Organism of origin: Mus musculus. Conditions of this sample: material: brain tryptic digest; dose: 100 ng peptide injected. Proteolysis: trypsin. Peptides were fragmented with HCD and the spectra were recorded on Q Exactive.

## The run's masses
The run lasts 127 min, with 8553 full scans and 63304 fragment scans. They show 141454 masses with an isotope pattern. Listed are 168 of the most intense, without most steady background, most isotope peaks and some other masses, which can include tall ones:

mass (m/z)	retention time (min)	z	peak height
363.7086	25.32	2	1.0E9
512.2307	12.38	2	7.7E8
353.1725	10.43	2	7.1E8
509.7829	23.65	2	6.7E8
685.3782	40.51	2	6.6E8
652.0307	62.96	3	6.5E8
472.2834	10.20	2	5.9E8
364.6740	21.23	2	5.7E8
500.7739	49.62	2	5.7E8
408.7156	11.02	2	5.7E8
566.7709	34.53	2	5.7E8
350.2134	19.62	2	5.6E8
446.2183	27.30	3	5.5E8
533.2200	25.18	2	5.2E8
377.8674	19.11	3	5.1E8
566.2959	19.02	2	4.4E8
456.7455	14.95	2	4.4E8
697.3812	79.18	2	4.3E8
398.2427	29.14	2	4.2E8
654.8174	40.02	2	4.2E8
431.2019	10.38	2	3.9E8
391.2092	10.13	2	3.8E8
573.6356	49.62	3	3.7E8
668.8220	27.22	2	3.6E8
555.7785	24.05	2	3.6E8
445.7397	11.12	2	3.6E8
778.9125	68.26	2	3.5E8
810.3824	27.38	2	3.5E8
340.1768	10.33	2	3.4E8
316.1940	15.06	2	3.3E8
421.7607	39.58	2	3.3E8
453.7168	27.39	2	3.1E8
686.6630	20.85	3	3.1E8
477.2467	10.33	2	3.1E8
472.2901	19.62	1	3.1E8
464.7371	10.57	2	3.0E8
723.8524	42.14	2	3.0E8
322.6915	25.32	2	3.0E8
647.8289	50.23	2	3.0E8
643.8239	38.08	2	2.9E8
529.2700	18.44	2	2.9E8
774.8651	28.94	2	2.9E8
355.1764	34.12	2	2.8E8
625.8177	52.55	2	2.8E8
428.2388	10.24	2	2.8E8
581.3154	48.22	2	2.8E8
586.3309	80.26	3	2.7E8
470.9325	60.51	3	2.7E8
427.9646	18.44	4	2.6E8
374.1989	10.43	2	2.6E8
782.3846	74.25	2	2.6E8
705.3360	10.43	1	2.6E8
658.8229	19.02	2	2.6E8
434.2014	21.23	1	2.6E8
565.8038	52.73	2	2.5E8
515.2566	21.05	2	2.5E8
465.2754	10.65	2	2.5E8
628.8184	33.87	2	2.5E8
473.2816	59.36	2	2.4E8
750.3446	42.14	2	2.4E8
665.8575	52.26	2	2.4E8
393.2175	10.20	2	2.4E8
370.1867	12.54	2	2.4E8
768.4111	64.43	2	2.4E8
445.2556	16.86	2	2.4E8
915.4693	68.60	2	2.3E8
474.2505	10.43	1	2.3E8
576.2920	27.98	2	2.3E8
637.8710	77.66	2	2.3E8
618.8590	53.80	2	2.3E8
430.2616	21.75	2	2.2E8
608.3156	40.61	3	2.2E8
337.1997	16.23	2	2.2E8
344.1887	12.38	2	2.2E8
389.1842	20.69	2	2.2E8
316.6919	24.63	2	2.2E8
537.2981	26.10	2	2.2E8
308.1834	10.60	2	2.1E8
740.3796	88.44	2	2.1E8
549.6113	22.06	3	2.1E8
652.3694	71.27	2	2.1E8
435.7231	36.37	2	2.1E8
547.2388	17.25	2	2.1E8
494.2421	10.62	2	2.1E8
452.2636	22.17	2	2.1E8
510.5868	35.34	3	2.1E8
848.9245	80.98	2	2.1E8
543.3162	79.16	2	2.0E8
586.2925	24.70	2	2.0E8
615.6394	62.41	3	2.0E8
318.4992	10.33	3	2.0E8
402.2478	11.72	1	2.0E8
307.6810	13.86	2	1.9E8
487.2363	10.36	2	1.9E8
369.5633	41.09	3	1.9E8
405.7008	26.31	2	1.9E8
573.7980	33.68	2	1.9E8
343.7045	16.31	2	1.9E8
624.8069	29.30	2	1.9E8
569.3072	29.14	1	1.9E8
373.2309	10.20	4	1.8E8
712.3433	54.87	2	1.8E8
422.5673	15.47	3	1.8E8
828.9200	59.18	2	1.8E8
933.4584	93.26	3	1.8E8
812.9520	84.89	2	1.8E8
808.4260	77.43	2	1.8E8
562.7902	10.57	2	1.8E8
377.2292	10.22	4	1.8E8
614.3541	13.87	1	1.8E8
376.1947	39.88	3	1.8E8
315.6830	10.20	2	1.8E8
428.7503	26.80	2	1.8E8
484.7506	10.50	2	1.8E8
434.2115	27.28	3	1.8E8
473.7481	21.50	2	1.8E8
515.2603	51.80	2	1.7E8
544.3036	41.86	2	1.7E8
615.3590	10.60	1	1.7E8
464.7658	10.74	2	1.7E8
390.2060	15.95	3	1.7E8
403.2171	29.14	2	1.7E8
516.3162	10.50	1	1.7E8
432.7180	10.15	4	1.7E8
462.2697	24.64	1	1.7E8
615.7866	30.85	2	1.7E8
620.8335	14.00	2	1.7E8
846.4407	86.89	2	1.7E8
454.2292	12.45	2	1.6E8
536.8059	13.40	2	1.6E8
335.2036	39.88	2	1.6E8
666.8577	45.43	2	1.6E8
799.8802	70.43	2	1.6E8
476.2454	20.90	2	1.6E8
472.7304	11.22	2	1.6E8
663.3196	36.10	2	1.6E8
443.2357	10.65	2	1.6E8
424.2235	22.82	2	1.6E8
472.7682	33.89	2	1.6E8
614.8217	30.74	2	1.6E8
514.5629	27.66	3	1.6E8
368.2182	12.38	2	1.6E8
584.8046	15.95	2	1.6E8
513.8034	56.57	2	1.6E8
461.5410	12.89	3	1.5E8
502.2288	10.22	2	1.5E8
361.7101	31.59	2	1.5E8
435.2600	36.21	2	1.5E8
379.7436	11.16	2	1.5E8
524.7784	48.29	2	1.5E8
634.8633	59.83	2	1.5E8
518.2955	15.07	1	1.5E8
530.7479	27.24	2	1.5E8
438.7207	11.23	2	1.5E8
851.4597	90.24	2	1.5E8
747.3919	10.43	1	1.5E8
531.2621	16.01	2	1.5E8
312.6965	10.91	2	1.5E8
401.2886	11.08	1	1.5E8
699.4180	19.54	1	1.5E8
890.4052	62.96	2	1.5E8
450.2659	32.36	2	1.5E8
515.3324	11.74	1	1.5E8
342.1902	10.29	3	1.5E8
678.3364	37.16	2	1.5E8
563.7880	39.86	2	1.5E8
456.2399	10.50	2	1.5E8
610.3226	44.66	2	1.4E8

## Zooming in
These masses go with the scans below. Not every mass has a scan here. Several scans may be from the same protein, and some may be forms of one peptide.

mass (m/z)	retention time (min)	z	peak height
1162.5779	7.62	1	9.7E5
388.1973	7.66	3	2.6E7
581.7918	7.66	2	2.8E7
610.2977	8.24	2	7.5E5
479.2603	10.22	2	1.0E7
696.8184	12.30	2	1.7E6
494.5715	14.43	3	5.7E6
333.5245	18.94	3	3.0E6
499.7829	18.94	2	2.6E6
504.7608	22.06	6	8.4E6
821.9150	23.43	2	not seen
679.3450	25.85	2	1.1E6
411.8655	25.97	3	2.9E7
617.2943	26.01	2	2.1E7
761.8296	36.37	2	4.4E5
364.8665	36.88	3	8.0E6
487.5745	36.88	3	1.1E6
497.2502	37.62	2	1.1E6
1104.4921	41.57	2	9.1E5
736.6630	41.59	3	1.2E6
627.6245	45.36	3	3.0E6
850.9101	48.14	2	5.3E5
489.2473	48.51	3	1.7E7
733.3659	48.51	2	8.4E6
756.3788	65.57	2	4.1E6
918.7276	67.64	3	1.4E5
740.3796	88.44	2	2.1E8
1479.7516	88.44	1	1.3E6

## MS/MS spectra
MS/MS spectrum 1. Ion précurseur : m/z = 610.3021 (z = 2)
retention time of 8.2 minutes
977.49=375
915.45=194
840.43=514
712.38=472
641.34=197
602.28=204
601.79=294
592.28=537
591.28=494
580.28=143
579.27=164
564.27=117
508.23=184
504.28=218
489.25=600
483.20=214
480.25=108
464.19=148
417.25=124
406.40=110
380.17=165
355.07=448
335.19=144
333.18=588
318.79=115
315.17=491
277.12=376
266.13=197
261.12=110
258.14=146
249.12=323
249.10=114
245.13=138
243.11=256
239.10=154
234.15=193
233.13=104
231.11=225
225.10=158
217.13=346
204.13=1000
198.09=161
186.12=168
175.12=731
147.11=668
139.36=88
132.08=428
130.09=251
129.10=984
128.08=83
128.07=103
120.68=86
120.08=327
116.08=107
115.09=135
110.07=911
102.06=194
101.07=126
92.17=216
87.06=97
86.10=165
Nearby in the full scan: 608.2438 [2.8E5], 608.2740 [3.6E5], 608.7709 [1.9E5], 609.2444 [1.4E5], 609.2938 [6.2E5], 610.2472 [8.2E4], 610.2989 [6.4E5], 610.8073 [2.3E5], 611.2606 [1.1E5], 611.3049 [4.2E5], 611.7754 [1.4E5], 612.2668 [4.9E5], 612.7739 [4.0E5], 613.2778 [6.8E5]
Putative IDs:
  [Carbamidomethyl]-GQHQAHSLER (likely)
From: Myelin proteolipid protein (Plp1, P60202), if the peptide is right
Labelled peaks: 86.10 Imm-L/I, 87.06 a1, 101.07 Imm-Q, 102.06 Imm-E, 110.07 Imm-H, 175.12 y1, 225.10 b2-H2O, 243.11 b2, 380.17 b3, 417.25 y3, 480.25 y8-H2O++, 489.25 y8++, 504.28 y4, 508.23 b4, 579.27 b5, 601.79 parent-NH3++, 641.34 y5, 712.38 y6, 840.43 y7, 977.49 y8

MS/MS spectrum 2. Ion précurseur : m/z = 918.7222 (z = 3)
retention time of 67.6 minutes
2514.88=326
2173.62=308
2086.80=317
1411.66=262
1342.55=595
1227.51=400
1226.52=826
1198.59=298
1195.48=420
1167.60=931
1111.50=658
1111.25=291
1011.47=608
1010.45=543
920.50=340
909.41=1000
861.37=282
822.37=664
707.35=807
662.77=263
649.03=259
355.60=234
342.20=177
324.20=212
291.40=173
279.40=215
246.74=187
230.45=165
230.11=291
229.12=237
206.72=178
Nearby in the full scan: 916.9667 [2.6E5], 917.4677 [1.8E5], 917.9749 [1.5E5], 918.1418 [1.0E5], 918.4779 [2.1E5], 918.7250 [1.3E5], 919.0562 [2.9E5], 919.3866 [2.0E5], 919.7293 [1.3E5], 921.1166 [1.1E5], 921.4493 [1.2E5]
Putative IDs:
  SPYGFHTASSC[Carbamidomethyl]FWDTTSDGTC[Carbamidomethyl]TIR (very likely)
From: Dynein light chain Tctex-type 3 (Dynlt3, P56387)
Labelled peaks: 662.77 b12-H2O++, 707.35 y6, 822.37 y7, 861.37 b8, 909.41 y8, 1010.45 y9, 1111.50 y10, 1195.48 b11, 1226.52 y11, 1342.55 b12, 2086.80 b19-H2O

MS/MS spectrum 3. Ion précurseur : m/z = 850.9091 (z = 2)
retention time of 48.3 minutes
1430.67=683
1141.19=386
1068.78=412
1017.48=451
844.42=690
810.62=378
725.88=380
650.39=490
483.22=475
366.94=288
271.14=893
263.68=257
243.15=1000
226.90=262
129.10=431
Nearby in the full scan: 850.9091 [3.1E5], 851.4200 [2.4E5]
Putative IDs:
  KN[Deamidated]RQFIADNFC[Carbamidomethyl]MR (long shot)
  KNRQFIADNFC[Carbamidomethyl]MR picked at isotope +1 (long shot)
  KNRQFIADN[Deamidated]FC[Carbamidomethyl]MR (long shot)
  KNRQ[Deamidated]FIADNFC[Carbamidomethyl]MR (long shot)
Deamidation and a 13C precursor both add about 1 Da.
From: Syntaxin-binding protein 5-like (Stxbp5l, Q5DQR4), if the peptide is right
Labelled peaks (first sequence): nothing assigned

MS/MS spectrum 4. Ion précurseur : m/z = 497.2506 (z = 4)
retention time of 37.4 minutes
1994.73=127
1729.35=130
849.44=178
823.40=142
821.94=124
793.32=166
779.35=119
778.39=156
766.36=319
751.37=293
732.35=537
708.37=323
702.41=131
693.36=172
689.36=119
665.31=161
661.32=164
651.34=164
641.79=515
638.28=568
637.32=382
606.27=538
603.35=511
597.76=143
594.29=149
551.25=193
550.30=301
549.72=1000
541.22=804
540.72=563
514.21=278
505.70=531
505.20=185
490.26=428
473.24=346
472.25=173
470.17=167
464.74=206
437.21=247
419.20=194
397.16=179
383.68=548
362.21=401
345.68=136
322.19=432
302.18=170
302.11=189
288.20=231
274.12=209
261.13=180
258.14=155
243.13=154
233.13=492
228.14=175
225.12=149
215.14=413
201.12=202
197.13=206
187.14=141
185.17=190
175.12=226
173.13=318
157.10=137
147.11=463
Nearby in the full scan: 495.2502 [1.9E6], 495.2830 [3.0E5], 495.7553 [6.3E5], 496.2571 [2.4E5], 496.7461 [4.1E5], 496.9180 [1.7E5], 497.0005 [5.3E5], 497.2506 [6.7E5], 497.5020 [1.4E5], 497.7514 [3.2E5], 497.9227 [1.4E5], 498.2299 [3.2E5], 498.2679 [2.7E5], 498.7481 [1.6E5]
Putative IDs:
  QYC[Carbamidomethyl]HTHEAALAVIQSQK picked at isotope +2 (near certain)
From: C-type lectin domain family 2 member L (Clec2l, P0C7M9)
Labelled peaks: 147.11 y1, 258.14 y2-NH3, 274.12 b2-H2O, 302.18 y5++, 362.21 y3, 470.17 b7-NH3++, 472.25 y4-H2O, 473.24 y4-NH3, 490.26 y4, 505.20 b8-H2O++, 505.70 b8-NH3++, 514.21 b8++, 540.72 b9-H2O++, 541.22 b9-NH3++, 549.72 b9++, 597.76 b10-NH3++, 603.35 y5, 606.27 b10++, 641.79 b11++, 702.41 y6

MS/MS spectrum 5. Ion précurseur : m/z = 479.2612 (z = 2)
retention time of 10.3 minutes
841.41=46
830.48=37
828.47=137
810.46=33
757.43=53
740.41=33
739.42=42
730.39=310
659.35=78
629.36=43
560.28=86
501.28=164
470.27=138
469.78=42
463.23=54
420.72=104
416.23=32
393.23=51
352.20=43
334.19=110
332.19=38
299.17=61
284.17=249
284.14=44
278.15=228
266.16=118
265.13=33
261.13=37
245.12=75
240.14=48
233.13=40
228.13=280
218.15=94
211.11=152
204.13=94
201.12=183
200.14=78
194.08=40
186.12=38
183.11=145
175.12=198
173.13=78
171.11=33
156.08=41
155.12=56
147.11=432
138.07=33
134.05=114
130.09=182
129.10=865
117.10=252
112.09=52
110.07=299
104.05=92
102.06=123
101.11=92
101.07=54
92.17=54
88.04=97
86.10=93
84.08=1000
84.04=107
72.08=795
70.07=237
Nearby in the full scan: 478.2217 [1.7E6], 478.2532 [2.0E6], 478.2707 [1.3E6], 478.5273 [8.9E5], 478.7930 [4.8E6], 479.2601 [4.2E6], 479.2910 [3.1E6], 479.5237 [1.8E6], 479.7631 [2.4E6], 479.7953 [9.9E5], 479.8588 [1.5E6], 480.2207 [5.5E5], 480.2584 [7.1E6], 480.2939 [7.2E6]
Putative IDs:
  VQAVNNQGK (near certain)
From: Neural cell adhesion molecule L1 (L1cam, P11627)
Labelled peaks: 72.08 Imm-V, 84.04 Imm-Q-NH3, 84.08 Imm-K-NH3, 101.07 Imm-Q, 101.11 Imm-K, 129.10 y1-H2O, 130.09 y1-NH3, 147.11 y1, 186.12 y2-H2O, 200.14 a2, 204.13 y2, 211.11 b2-NH3, 228.13 b2, 299.17 b3, 332.19 y3, 560.28 y5, 659.35 y6, 730.39 y7, 841.41 y8-NH3

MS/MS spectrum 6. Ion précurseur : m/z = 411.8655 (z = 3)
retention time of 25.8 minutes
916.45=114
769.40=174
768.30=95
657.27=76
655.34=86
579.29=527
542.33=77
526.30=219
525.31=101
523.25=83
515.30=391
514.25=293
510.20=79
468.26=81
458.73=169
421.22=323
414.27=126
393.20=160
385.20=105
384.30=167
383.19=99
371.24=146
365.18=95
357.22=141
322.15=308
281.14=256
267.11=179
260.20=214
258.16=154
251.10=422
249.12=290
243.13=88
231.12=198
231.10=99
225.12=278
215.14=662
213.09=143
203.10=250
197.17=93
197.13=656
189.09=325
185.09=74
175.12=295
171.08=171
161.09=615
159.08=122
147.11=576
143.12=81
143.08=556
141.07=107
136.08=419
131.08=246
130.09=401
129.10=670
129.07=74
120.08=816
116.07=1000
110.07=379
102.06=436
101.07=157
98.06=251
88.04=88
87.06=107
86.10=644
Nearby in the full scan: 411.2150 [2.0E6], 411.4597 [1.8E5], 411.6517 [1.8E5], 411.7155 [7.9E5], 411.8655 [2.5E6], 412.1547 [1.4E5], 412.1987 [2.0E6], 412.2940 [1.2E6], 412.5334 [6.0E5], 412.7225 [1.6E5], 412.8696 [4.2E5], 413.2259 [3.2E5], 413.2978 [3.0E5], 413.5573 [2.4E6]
Putative IDs:
  STEFNEHELK (near certain)
From: Visinin-like protein 1 (Vsnl1, P62761)
Labelled peaks: 86.10 Imm-L/I, 87.06 Imm-N, 102.06 Imm-E, 110.07 Imm-H, 120.08 Imm-F, 129.10 y1-H2O, 130.09 y1-NH3, 147.11 y1, 161.09 a2, 171.08 b2-H2O, 189.09 b2, 260.20 y2, 371.24 y3-H2O, 385.20 y6++, 458.73 y7++, 510.20 internal-NEHE, 514.25 y8-H2O++, 523.25 y8++, 526.30 y4, 655.34 y5, 769.40 y6, 916.45 y7

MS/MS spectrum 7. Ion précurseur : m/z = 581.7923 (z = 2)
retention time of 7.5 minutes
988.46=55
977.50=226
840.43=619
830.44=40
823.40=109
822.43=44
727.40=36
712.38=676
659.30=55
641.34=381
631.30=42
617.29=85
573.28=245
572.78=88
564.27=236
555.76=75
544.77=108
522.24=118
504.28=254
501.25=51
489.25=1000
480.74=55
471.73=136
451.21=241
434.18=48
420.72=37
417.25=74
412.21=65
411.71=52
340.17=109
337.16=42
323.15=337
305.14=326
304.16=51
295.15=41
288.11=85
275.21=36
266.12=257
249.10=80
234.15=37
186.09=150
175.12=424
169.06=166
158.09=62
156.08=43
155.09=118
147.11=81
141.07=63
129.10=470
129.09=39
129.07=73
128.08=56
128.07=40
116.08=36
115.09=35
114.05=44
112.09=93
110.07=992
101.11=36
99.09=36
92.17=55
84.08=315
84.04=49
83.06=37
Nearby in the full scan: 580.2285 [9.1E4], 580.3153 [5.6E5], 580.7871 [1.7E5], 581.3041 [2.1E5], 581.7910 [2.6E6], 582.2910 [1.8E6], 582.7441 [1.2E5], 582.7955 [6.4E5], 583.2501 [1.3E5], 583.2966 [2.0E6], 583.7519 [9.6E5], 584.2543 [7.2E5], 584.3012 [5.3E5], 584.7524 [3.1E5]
Putative IDs:
  GQHQAHSLER (near certain)
From: Myelin proteolipid protein (Plp1, P60202)
Labelled peaks: 84.04 Imm-E-H2O, 110.07 Imm-H, 112.09 Imm-R-NH3, 158.09 a2, 169.06 b2-NH3, 175.12 y1, 186.09 b2, 266.12 internal-QH, 295.15 a3, 304.16 y2, 305.14 b3-H2O, 323.15 b3, 337.16 internal-HQA, 411.71 y7-H2O++, 412.21 y7-NH3++, 417.25 y3, 420.72 y7++, 434.18 b4-NH3, 451.21 b4, 480.74 y8-NH3++, 489.25 y8++, 504.28 y4, 522.24 b5, 544.77 y9-NH3++, 572.78 parent-H2O++, 573.28 parent-NH3++, 641.34 y5, 659.30 b6, 712.38 y6, 822.43 y7-H2O, 840.43 y7, 977.50 y8, 988.46 b9

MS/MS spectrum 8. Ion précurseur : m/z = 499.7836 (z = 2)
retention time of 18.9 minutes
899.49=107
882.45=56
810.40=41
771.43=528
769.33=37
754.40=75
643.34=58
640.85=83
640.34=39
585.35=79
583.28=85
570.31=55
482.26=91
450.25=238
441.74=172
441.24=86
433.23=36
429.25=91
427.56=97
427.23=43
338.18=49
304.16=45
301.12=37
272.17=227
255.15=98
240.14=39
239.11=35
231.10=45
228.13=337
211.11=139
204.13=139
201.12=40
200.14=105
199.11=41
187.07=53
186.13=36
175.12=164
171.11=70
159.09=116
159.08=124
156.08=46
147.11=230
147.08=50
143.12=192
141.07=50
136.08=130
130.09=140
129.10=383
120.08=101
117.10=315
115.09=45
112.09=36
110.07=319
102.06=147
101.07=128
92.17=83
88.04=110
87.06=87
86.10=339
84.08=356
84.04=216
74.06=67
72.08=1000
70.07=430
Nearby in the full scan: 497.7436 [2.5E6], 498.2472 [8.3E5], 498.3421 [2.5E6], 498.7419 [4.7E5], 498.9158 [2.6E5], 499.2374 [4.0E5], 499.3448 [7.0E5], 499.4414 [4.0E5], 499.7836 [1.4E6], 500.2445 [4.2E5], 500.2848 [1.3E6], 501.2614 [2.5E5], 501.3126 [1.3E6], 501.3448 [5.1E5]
Putative IDs:
  VQWRPQGK (near certain)
From: Neural cell adhesion molecule L1 (L1cam, P11627)
Labelled peaks: 70.07 Imm-P, 72.08 Imm-V, 84.04 Imm-Q-NH3, 84.08 Imm-K-NH3, 101.07 Imm-Q, 112.09 Imm-R-NH3, 129.10 y1-H2O, 130.09 y1-NH3, 147.11 y1, 159.09 Imm-W, 186.13 y2-H2O, 200.14 a2, 204.13 y2, 211.11 b2-NH3, 228.13 b2, 429.25 y4, 441.74 y7-NH3++, 450.25 y7++, 570.31 b4, 585.35 y5, 754.40 y6-NH3, 771.43 y6, 882.45 y7-NH3, 899.49 y7

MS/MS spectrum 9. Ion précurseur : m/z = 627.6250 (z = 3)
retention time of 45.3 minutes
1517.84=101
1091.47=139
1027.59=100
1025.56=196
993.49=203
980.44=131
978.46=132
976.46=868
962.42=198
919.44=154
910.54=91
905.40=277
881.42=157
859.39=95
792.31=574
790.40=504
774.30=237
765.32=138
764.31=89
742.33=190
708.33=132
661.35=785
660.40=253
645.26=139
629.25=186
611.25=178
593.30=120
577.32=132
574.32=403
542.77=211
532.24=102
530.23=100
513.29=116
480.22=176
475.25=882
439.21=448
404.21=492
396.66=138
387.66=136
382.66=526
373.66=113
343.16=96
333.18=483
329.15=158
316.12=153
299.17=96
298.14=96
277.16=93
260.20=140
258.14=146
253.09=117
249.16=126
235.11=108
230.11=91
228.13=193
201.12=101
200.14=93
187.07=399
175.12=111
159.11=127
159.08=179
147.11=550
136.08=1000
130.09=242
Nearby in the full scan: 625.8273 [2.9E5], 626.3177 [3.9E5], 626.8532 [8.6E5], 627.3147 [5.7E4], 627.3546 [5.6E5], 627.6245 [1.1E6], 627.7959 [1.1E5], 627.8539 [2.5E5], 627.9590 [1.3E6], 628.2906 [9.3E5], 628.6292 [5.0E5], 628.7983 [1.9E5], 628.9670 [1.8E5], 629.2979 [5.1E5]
Putative IDs:
  YPC[Carbamidomethyl]HSFIGEESVAAGEK (near certain)
From: Inositol monophosphatase 1 (Impa1, O55023)
Labelled peaks: 130.09 y1-NH3, 136.08 Imm-Y, 147.11 y1, 159.08 internal-GE-CO, 187.07 internal-GE, 235.11 internal-SF, 258.14 y2-H2O, 299.17 internal-VAAG, 316.12 internal-GEE, 329.15 internal-AAGE, 333.18 y3, 387.66 b6-H2O++, 396.66 b6++, 404.21 y4, 475.25 y5, 480.22 y10-NH3++, 574.32 y6, 629.25 internal-PC[Carbamidomethyl]HSF, 645.26 b5, 661.35 y7, 742.33 internal-PC[Carbamidomethyl]HSFI, 774.30 b6-H2O, 790.40 y8, 792.31 b6, 859.39 y16++, 905.40 b7, 919.44 y9, 962.42 b8, 976.46 y10, 1091.47 b9

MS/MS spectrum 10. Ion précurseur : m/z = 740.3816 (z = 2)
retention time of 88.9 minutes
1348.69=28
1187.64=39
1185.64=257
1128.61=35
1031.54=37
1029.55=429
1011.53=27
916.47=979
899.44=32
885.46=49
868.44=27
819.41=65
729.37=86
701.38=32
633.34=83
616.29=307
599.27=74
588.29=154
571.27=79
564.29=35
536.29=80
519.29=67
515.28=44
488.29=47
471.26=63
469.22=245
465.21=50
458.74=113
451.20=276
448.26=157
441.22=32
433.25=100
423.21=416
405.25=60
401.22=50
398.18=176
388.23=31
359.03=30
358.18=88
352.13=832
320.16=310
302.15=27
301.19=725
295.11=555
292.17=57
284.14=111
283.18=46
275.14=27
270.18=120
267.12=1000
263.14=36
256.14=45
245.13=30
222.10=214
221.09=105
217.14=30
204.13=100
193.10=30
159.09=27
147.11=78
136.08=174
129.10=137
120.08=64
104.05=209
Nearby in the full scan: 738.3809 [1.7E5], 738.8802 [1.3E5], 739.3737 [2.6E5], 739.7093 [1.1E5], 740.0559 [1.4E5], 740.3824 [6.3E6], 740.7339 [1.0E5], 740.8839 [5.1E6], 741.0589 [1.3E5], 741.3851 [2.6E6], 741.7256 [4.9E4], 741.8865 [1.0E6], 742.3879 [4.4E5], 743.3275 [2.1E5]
Putative IDs:
  MYGVLPWNAFPGK (near certain)
From: Myelin proteolipid protein (Plp1, P60202)
Labelled peaks: 104.05 Imm-M, 120.08 Imm-F, 129.10 y1-H2O, 136.08 Imm-Y, 147.11 y1, 159.09 Imm-W, 193.10 internal-YG-CO, 204.13 y2, 221.09 internal-YG, 256.14 internal-PW-CO, 267.12 a2, 270.18 internal-GVL, 283.18 y3-H2O, 284.14 internal-PW, 295.11 b2, 301.19 y3, 320.16 internal-YGV, 352.13 b3, 398.18 internal-PWN, 423.21 a4, 433.25 internal-YGVL, 448.26 y4, 451.20 b4, 458.74 y8++, 469.22 internal-PWNA, 515.28 y9++, 519.29 y5, 536.29 a5, 564.29 b5, 616.29 internal-PWNAF, 633.34 y6, 819.41 y7, 899.44 y8-NH3, 916.47 y8, 1029.55 y9, 1128.61 y10, 1185.64 y11

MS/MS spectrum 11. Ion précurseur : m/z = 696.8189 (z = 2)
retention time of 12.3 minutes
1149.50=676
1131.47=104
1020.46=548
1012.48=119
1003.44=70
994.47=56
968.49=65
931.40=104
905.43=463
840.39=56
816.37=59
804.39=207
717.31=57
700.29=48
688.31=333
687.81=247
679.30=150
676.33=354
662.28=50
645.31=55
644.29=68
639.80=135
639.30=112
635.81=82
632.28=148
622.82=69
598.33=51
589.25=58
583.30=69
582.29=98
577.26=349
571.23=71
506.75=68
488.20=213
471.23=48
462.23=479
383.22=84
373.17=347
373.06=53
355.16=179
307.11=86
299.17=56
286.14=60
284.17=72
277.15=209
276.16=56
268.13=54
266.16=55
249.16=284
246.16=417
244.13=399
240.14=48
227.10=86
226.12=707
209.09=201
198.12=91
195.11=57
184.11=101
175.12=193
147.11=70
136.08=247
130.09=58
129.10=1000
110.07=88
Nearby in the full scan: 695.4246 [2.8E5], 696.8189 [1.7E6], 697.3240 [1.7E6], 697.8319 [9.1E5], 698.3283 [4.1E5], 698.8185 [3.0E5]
Putative IDs:
  DKEDTQVDSEAR (near certain)
From: Neural cell adhesion molecule L1 (L1cam, P11627)
Labelled peaks: 175.12 y1, 226.12 b2-H2O, 227.10 b2-NH3, 244.13 b2, 246.16 y2, 355.16 b3-H2O, 373.17 b3, 462.23 y4, 488.20 b4, 571.23 b5-H2O, 577.26 y5, 589.25 b5, 639.30 y11++, 639.80 y11++ M+1, 676.33 y6, 687.81 parent-H2O++, 688.31 parent-NH3++, 700.29 b6-NH3, 717.31 b6, 804.39 y7, 816.37 b7, 905.43 y8, 931.40 b8, 1003.44 y9-NH3, 1020.46 y9, 1149.50 y10

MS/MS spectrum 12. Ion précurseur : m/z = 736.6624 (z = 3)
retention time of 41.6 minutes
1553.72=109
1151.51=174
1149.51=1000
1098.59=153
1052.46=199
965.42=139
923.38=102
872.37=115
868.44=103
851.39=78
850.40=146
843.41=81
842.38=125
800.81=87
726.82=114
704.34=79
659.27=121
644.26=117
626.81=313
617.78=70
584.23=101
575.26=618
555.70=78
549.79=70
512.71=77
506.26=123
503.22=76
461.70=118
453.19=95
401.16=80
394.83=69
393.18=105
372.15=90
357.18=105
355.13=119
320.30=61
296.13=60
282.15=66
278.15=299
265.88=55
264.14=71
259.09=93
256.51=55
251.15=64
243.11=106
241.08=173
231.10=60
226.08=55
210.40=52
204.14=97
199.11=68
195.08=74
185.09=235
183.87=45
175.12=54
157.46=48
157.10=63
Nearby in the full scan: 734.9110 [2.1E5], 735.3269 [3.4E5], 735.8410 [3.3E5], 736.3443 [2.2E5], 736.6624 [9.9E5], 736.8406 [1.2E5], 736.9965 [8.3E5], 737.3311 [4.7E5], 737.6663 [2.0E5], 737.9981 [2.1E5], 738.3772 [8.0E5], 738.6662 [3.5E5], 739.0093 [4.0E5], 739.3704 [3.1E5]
Putative IDs:
  EENQTGPTTTPSDTQDLDMK (near certain)
From: Paralemmin-1 (Palm, Q9Z0P4)
Labelled peaks: 157.10 internal-PS-CO, 185.09 internal-PS, 199.11 internal-PT, 231.10 a2, 241.08 b2-H2O, 243.11 internal-NQ, 259.09 b2, 278.15 y2, 355.13 b3-H2O, 357.18 internal-QDL, 372.15 internal-ENQ, 393.18 y3, 506.26 y4, 575.26 y10++, 584.23 b5-H2O, 644.26 internal-PSDTQD, 659.27 b6, 726.82 y13++, 850.40 y7, 965.42 y8, 1052.46 y9, 1149.51 y10

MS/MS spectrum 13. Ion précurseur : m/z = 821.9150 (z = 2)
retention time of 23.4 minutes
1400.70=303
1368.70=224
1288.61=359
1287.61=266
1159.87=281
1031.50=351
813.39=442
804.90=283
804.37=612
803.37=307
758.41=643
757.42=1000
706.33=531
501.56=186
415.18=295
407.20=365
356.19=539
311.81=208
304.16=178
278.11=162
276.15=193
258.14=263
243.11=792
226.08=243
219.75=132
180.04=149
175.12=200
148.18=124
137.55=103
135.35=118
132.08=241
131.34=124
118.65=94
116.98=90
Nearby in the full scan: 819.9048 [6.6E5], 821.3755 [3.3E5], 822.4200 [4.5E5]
Putative IDs:
  NQLQQNIEENKER (near certain)
From: Neurabin-1 (Ppp1r9a, H3BJD6)
Labelled peaks: 175.12 y1, 226.08 b2-NH3, 243.11 b2, 304.16 y2, 356.19 b3, 804.37 y6, 813.39 parent-NH3++, 1031.50 y8, 1287.61 y10, 1288.61 y10 M+1, 1400.70 y11

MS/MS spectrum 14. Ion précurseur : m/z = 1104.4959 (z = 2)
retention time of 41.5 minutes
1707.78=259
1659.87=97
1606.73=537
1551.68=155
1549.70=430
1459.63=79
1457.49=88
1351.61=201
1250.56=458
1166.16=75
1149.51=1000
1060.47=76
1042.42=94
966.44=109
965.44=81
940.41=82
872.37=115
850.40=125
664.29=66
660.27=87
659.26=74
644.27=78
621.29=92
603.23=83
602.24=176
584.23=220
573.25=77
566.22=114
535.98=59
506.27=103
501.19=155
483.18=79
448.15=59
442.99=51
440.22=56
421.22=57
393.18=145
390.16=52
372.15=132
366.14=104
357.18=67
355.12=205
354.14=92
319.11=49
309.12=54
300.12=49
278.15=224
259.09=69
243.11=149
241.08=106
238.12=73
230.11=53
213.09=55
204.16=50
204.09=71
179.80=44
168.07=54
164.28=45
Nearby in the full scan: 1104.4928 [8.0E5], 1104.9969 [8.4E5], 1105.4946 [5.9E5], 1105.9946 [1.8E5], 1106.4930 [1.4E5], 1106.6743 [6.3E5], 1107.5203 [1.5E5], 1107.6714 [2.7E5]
Same neutral mass as scan 12, at another charge and at about the same time. Recurring here: scan 12's b2, b6, y2, y3, y4, y7, y8 and y10.
Putative IDs:
  EENQTGPTTTPSDTQDLDMK (near certain)
From: Paralemmin-1 (Palm, Q9Z0P4)
Labelled peaks: 230.11 internal-QT, 241.08 b2-H2O, 243.11 internal-NQ, 259.09 b2, 278.15 y2, 300.12 internal-PSD, 354.14 internal-ENQ-H2O, 355.12 b3-H2O, 357.18 internal-QDL, 372.15 internal-ENQ, 393.18 y3, 483.18 b4-H2O, 501.19 b4, 506.27 y4, 584.23 b5-H2O, 602.24 b5, 621.29 y5, 659.26 b6, 850.40 y7, 940.41 b9-H2O, 965.44 y8, 966.44 y18-H2O++, 1042.42 b10-NH3, 1149.51 y10, 1250.56 y11, 1351.61 y12, 1459.63 b14, 1549.70 y14, 1606.73 y15, 1707.78 y16

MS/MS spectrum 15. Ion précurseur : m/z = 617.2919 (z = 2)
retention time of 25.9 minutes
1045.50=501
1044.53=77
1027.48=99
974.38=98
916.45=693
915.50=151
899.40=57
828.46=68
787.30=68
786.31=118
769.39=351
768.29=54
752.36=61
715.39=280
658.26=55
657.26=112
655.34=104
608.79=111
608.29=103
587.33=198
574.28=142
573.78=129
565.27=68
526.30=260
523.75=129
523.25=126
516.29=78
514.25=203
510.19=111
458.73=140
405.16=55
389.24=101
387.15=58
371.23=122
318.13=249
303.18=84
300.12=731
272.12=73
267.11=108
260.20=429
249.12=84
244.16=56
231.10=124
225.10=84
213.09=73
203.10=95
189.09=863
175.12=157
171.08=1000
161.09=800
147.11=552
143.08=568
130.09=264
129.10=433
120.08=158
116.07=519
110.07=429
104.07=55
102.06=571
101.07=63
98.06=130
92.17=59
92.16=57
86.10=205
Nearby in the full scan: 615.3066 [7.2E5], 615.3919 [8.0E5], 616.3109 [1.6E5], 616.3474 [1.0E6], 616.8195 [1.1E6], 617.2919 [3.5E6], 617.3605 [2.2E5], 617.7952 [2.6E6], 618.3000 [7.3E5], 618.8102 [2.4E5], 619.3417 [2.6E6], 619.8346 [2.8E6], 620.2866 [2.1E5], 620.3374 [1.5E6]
The same neutral mass as scan 6, at another charge and at about the same time. Shared peaks include scan 6's y1, y2, y4, y5, y6, y7, y7++ and y8++.
Putative IDs:
  STEFNEHELK (near certain)
From: Visinin-like protein 1 (Vsnl1, P62761)
Labelled peaks: 86.10 Imm-L/I, 102.06 Imm-E, 110.07 Imm-H, 120.08 Imm-F, 129.10 y1-H2O, 130.09 y1-NH3, 147.11 y1, 161.09 a2, 171.08 b2-H2O, 189.09 b2, 203.10 internal-TE-CO, 213.09 internal-TE-H2O, 231.10 internal-TE, 260.20 y2, 267.11 internal-EH, 300.12 b3-H2O, 318.13 b3, 371.23 y3-H2O, 389.24 y3, 458.73 y7++, 514.25 y8-H2O++, 523.25 y8++, 523.75 y8++ M+1, 526.30 y4, 573.78 y9++, 574.28 y9++ M+1, 608.29 parent-H2O++, 608.79 parent-H2O++ M+1, 655.34 y5, 752.36 y6-NH3, 769.39 y6, 916.45 y7, 974.38 b8, 1027.48 y8-H2O, 1045.50 y8
Another precursor seems to contribute: STESLQANVQR [z=2] - 175.12 y1, 303.18 y2, 405.16 b4, 516.29 y4, 587.33 y5, 715.39 y6, 915.50 y8

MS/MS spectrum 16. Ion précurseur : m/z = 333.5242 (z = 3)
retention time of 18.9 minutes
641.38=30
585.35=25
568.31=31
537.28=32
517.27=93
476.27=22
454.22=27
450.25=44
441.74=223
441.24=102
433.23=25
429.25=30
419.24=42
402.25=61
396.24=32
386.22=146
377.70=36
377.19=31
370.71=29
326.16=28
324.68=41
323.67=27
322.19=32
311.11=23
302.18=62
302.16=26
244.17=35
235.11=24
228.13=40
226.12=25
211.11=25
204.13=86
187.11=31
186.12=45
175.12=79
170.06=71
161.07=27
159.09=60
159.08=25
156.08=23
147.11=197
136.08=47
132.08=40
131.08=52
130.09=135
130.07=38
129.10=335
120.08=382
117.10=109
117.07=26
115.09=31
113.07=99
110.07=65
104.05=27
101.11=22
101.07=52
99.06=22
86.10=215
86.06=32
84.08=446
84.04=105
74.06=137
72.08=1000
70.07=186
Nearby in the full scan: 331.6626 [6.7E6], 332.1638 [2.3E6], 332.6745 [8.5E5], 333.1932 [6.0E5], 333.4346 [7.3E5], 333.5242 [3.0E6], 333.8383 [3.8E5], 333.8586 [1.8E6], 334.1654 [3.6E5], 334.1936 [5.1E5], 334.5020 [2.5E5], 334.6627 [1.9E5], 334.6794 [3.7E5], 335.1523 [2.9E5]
The same neutral mass as scan 8, in a different charge state and at about the same time. The peaks in common include scan 8's b2, y1, y2, y4, y5 and y7++.
Putative IDs:
  VQWRPQGK (near certain)
From: Neural cell adhesion molecule L1 (L1cam, P11627)
Labelled peaks: 70.07 Imm-P, 72.08 Imm-V, 74.06 y1++, 84.04 Imm-Q-NH3, 84.08 Imm-K-NH3, 101.07 Imm-Q, 101.11 Imm-K, 129.10 y1-H2O, 130.09 y1-NH3, 147.11 y1, 159.09 Imm-W, 186.12 y2-H2O, 187.11 y2-NH3, 204.13 y2, 211.11 b2-NH3, 226.12 internal-PQ, 228.13 b2, 377.70 y6-NH3++, 386.22 y6++, 429.25 y4, 441.74 y7-NH3++, 450.25 y7++, 585.35 y5

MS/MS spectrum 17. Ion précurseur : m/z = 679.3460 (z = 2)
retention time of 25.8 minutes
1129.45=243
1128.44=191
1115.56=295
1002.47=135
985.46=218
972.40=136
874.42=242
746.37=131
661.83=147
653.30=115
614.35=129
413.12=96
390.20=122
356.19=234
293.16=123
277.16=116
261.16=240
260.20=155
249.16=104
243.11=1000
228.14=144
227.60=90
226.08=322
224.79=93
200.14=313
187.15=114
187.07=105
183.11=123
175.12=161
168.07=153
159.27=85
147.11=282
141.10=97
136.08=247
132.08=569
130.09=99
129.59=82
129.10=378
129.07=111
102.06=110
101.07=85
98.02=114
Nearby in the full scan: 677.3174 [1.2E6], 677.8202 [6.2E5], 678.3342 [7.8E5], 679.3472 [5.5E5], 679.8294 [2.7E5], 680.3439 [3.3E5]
Relative to scan 13, the neutral mass is about 285.14 Da lighter. The peaks in common include scan 13's b2 and b3. Shifted by that mass: that scan's y8 to 746.37 (y6 here), y10 to 1002.47 (y8 here), y11 to 1115.56 (y9 here).
Putative IDs:
  NQLQQNIEENK (near certain)
From: Neurabin-1 (Ppp1r9a, H3BJD6)
Labelled peaks: 101.07 Imm-Q, 102.06 Imm-E, 129.10 y1-H2O, 130.09 y1-NH3, 147.11 y1, 200.14 internal-NI-CO, 226.08 b2-NH3, 228.14 internal-NI, 243.11 b2, 261.16 y2, 356.19 b3, 390.20 y3, 746.37 y6, 874.42 y7, 985.46 y8-NH3, 1002.47 y8, 1115.56 y9

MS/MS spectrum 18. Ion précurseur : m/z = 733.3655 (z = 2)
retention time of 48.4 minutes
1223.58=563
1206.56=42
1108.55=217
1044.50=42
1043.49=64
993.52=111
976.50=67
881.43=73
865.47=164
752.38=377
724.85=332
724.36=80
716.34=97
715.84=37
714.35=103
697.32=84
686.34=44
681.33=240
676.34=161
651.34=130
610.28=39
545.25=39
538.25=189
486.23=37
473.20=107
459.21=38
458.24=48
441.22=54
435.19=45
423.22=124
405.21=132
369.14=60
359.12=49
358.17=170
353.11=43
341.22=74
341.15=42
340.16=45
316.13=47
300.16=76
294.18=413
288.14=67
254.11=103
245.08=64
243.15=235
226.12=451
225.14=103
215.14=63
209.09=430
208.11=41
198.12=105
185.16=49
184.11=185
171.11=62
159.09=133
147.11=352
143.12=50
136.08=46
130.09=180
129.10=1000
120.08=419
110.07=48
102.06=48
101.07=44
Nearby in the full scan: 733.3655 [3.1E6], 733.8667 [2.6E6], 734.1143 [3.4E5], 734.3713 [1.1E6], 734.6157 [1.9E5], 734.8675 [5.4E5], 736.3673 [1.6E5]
Putative IDs:
  NKDDQITLDEFK (near certain)
From: Visinin-like protein 1 (Vsnl1, P62761)
Labelled peaks: 101.07 Imm-Q, 102.06 Imm-E, 120.08 Imm-F, 129.10 y1-H2O, 130.09 y1-NH3, 147.11 y1, 215.14 internal-IT, 225.14 b2-H2O, 226.12 b2-NH3, 243.15 b2, 245.08 internal-DE, 294.18 y2, 340.16 b3-H2O, 341.15 b3-NH3, 358.17 b3, 359.12 internal-DDQ, 405.21 y3-H2O, 423.22 y3, 459.21 internal-TLDE, 473.20 b4, 538.25 y4, 651.34 y5, 676.34 y11++, 697.32 b6-NH3, 714.35 b6, 724.36 parent-H2O++, 724.85 parent-NH3++, 752.38 y6, 865.47 y7, 976.50 y8-NH3, 993.52 y8, 1108.55 y9, 1206.56 y10-NH3, 1223.58 y10

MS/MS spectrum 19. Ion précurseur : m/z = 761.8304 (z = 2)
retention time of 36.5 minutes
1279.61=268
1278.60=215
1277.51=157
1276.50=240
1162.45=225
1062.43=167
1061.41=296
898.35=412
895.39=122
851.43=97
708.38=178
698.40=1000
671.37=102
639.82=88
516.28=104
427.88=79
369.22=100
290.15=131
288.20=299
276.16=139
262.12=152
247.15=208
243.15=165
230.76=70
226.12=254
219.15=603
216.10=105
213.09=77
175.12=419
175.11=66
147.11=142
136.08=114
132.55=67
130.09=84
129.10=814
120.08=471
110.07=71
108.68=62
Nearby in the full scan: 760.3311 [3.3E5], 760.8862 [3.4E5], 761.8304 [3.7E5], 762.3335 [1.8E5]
Putative IDs:
  VFNTYSNEDYDR (near certain)
From: Neurabin-1 (Ppp1r9a, H3BJD6)
Labelled peaks: 120.08 Imm-F, 136.08 Imm-Y, 175.12 y1, 219.15 a2, 247.15 b2, 290.15 y2, 898.35 y7, 1061.41 y8, 1162.45 y9, 1276.50 y10

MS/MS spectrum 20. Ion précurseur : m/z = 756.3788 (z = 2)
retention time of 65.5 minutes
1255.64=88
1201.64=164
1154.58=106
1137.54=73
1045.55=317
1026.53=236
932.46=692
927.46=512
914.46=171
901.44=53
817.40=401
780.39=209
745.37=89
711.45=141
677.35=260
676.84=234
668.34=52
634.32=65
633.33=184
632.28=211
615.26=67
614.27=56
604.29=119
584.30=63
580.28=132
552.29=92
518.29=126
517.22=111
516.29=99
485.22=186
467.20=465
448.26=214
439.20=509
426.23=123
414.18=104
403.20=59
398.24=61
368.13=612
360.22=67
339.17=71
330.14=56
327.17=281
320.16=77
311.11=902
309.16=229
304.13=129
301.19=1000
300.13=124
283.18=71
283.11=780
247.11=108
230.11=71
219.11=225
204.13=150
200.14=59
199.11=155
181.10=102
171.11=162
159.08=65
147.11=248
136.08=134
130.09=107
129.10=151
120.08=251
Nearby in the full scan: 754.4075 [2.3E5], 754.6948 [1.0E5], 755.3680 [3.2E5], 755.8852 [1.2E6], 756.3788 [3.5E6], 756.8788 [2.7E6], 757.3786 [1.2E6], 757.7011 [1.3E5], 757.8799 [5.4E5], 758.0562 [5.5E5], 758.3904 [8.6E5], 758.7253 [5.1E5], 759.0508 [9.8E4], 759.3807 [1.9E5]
Against scan 10, this peptide measures about 31.99 Da heavier. Recurring here: that scan's y1, y2, y3 and y4.
Putative IDs:
  M[Oxidation]YGVLPW[Oxidation]NAFPGK (likely)
  M[Oxidation]YGVLP[Oxidation]WNAFPGK (long shot)
Too few site-determining ions to place the modification firmly.
From: Myelin proteolipid protein (Plp1, P60202), if the peptide is right
Labelled peaks (first sequence): 120.08 Imm-F, 129.10 y1-H2O, 130.09 y1-NH3, 136.08 Imm-Y, 147.11 y1, 204.13 y2, 219.11 internal-AF, 247.11 b2-CH4SO, 283.11 a2, 283.18 y3-H2O, 300.13 internal-PW[Oxidation], 301.19 y3, 304.13 b3-CH4SO, 311.11 b2, 320.16 internal-YGV, 368.13 b3, 403.20 b4-CH4SO, 414.18 internal-PW[Oxidation]N, 439.20 a4, 448.26 y4, 467.20 b4, 485.22 internal-PW[Oxidation]NA, 516.29 b5-CH4SO, 552.29 a5, 580.28 b5, 632.28 internal-PW[Oxidation]NAF, 932.46 y8, 1045.55 y9, 1201.64 y11

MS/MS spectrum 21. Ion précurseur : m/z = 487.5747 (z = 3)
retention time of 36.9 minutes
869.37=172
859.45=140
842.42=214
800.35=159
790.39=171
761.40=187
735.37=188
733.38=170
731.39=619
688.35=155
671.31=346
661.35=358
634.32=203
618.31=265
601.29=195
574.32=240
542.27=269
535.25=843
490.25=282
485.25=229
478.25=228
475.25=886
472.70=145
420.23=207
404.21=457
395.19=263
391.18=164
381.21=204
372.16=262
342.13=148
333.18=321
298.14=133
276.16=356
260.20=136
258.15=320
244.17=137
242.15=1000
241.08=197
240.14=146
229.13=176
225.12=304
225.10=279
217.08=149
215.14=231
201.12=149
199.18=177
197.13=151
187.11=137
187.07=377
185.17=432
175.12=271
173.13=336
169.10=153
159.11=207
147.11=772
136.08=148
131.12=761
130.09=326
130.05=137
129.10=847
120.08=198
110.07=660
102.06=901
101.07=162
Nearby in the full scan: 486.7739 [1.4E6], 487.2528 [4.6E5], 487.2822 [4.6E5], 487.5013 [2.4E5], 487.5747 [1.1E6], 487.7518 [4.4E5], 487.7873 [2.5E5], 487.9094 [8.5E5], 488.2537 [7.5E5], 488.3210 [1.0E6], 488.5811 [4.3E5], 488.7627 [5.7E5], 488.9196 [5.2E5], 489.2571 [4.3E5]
Relative to scan 9, this peptide measures about 420.15 Da lighter. Recurring here: that scan's y1, y3, y4, y5, y6, y7 and y8. Shifted by that mass: scan 9's b6 to 372.16 (b3 here), b7 to 485.25 (b4 here), b8 to 542.27 (b5 here), b9 to 671.31 (b6 here).
Putative IDs:
  HSFIGEESVAAGEK (near certain)
From: Inositol monophosphatase 1 (Impa1, O55023)
Labelled peaks: 102.06 Imm-E, 110.07 Imm-H, 120.08 Imm-F, 129.10 y1-H2O, 130.09 y1-NH3, 147.11 y1, 225.10 b2, 242.15 internal-VAA, 258.15 y2-H2O, 276.16 y2, 333.18 y3, 372.16 b3, 404.21 y4, 475.25 y5, 485.25 b4, 542.27 b5, 574.32 y6, 661.35 y7, 671.31 b6, 790.39 y8, 800.35 b7, 869.37 b8-H2O

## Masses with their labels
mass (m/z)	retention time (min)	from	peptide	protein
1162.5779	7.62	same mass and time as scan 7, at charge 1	GQHQAHSLER	Plp1
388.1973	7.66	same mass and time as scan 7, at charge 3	GQHQAHSLER	Plp1
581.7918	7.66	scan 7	GQHQAHSLER	Plp1
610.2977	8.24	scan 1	[Carbamidomethyl]-GQHQAHSLER (uncertain)	Plp1, if the peptide is right
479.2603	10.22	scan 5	VQAVNNQGK	L1cam
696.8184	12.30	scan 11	DKEDTQVDSEAR	L1cam
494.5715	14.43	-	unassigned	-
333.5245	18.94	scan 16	VQWRPQGK	L1cam
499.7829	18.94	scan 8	VQWRPQGK	L1cam
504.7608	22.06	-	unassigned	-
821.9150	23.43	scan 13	NQLQQNIEENKER	Ppp1r9a
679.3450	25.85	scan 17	NQLQQNIEENK	Ppp1r9a
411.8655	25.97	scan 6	STEFNEHELK	Vsnl1
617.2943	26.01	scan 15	STEFNEHELK	Vsnl1
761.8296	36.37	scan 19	VFNTYSNEDYDR	Ppp1r9a
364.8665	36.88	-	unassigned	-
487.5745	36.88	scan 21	HSFIGEESVAAGEK	Impa1
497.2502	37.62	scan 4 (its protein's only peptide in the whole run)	QYC[Carbamidomethyl]HTHEAALAVIQSQK picked at isotope +2	Clec2l (rests on one peptide)
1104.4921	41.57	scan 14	EENQTGPTTTPSDTQDLDMK	Palm
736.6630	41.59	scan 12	EENQTGPTTTPSDTQDLDMK	Palm
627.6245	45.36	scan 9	YPC[Carbamidomethyl]HSFIGEESVAAGEK	Impa1
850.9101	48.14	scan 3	KN[Deamidated]RQFIADNFC[Carbamidomethyl]MR (only a guess)	Stxbp5l, if the peptide is right
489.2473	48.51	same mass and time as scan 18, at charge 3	NKDDQITLDEFK	Vsnl1
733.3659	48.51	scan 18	NKDDQITLDEFK	Vsnl1
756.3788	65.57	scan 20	M[Oxidation]YGVLPW[Oxidation]NAFPGK (uncertain)	Plp1, if the peptide is right
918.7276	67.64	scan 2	SPYGFHTASSC[Carbamidomethyl]FWDTTSDGTC[Carbamidomethyl]TIR	Dynlt3
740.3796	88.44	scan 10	MYGVLPWNAFPGK	Plp1
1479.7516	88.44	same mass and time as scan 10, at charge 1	MYGVLPWNAFPGK	Plp1

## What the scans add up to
- Scans 5, 8, 11 and 16: 3 peptides of Neural cell adhesion molecule L1 (L1cam, P11627). These scans cover residues 751-758, 787-795 and 1158-1169 of its 1260 residues.
- Scans 6, 15 and 18: 2 peptides of Visinin-like protein 1 (Vsnl1, P62761). These scans cover residues 19-28 and 161-172 of its 191 residues.
- Scans 7 and 10: 2 peptides of Myelin proteolipid protein (Plp1, P60202). These scans cover residues 128-137 and 206-218 of its 277 residues. Scans 1 and 20 may belong here too.
- Scans 9 and 21: 2 peptides of Inositol monophosphatase 1 (Impa1, O55023). These scans cover residues 62-78 of its 277 residues.
- Scans 13, 17 and 19: 3 peptides of Neurabin-1 (Ppp1r9a, H3BJD6). These scans cover residues 467-478 and 717-729 of its 1292 residues.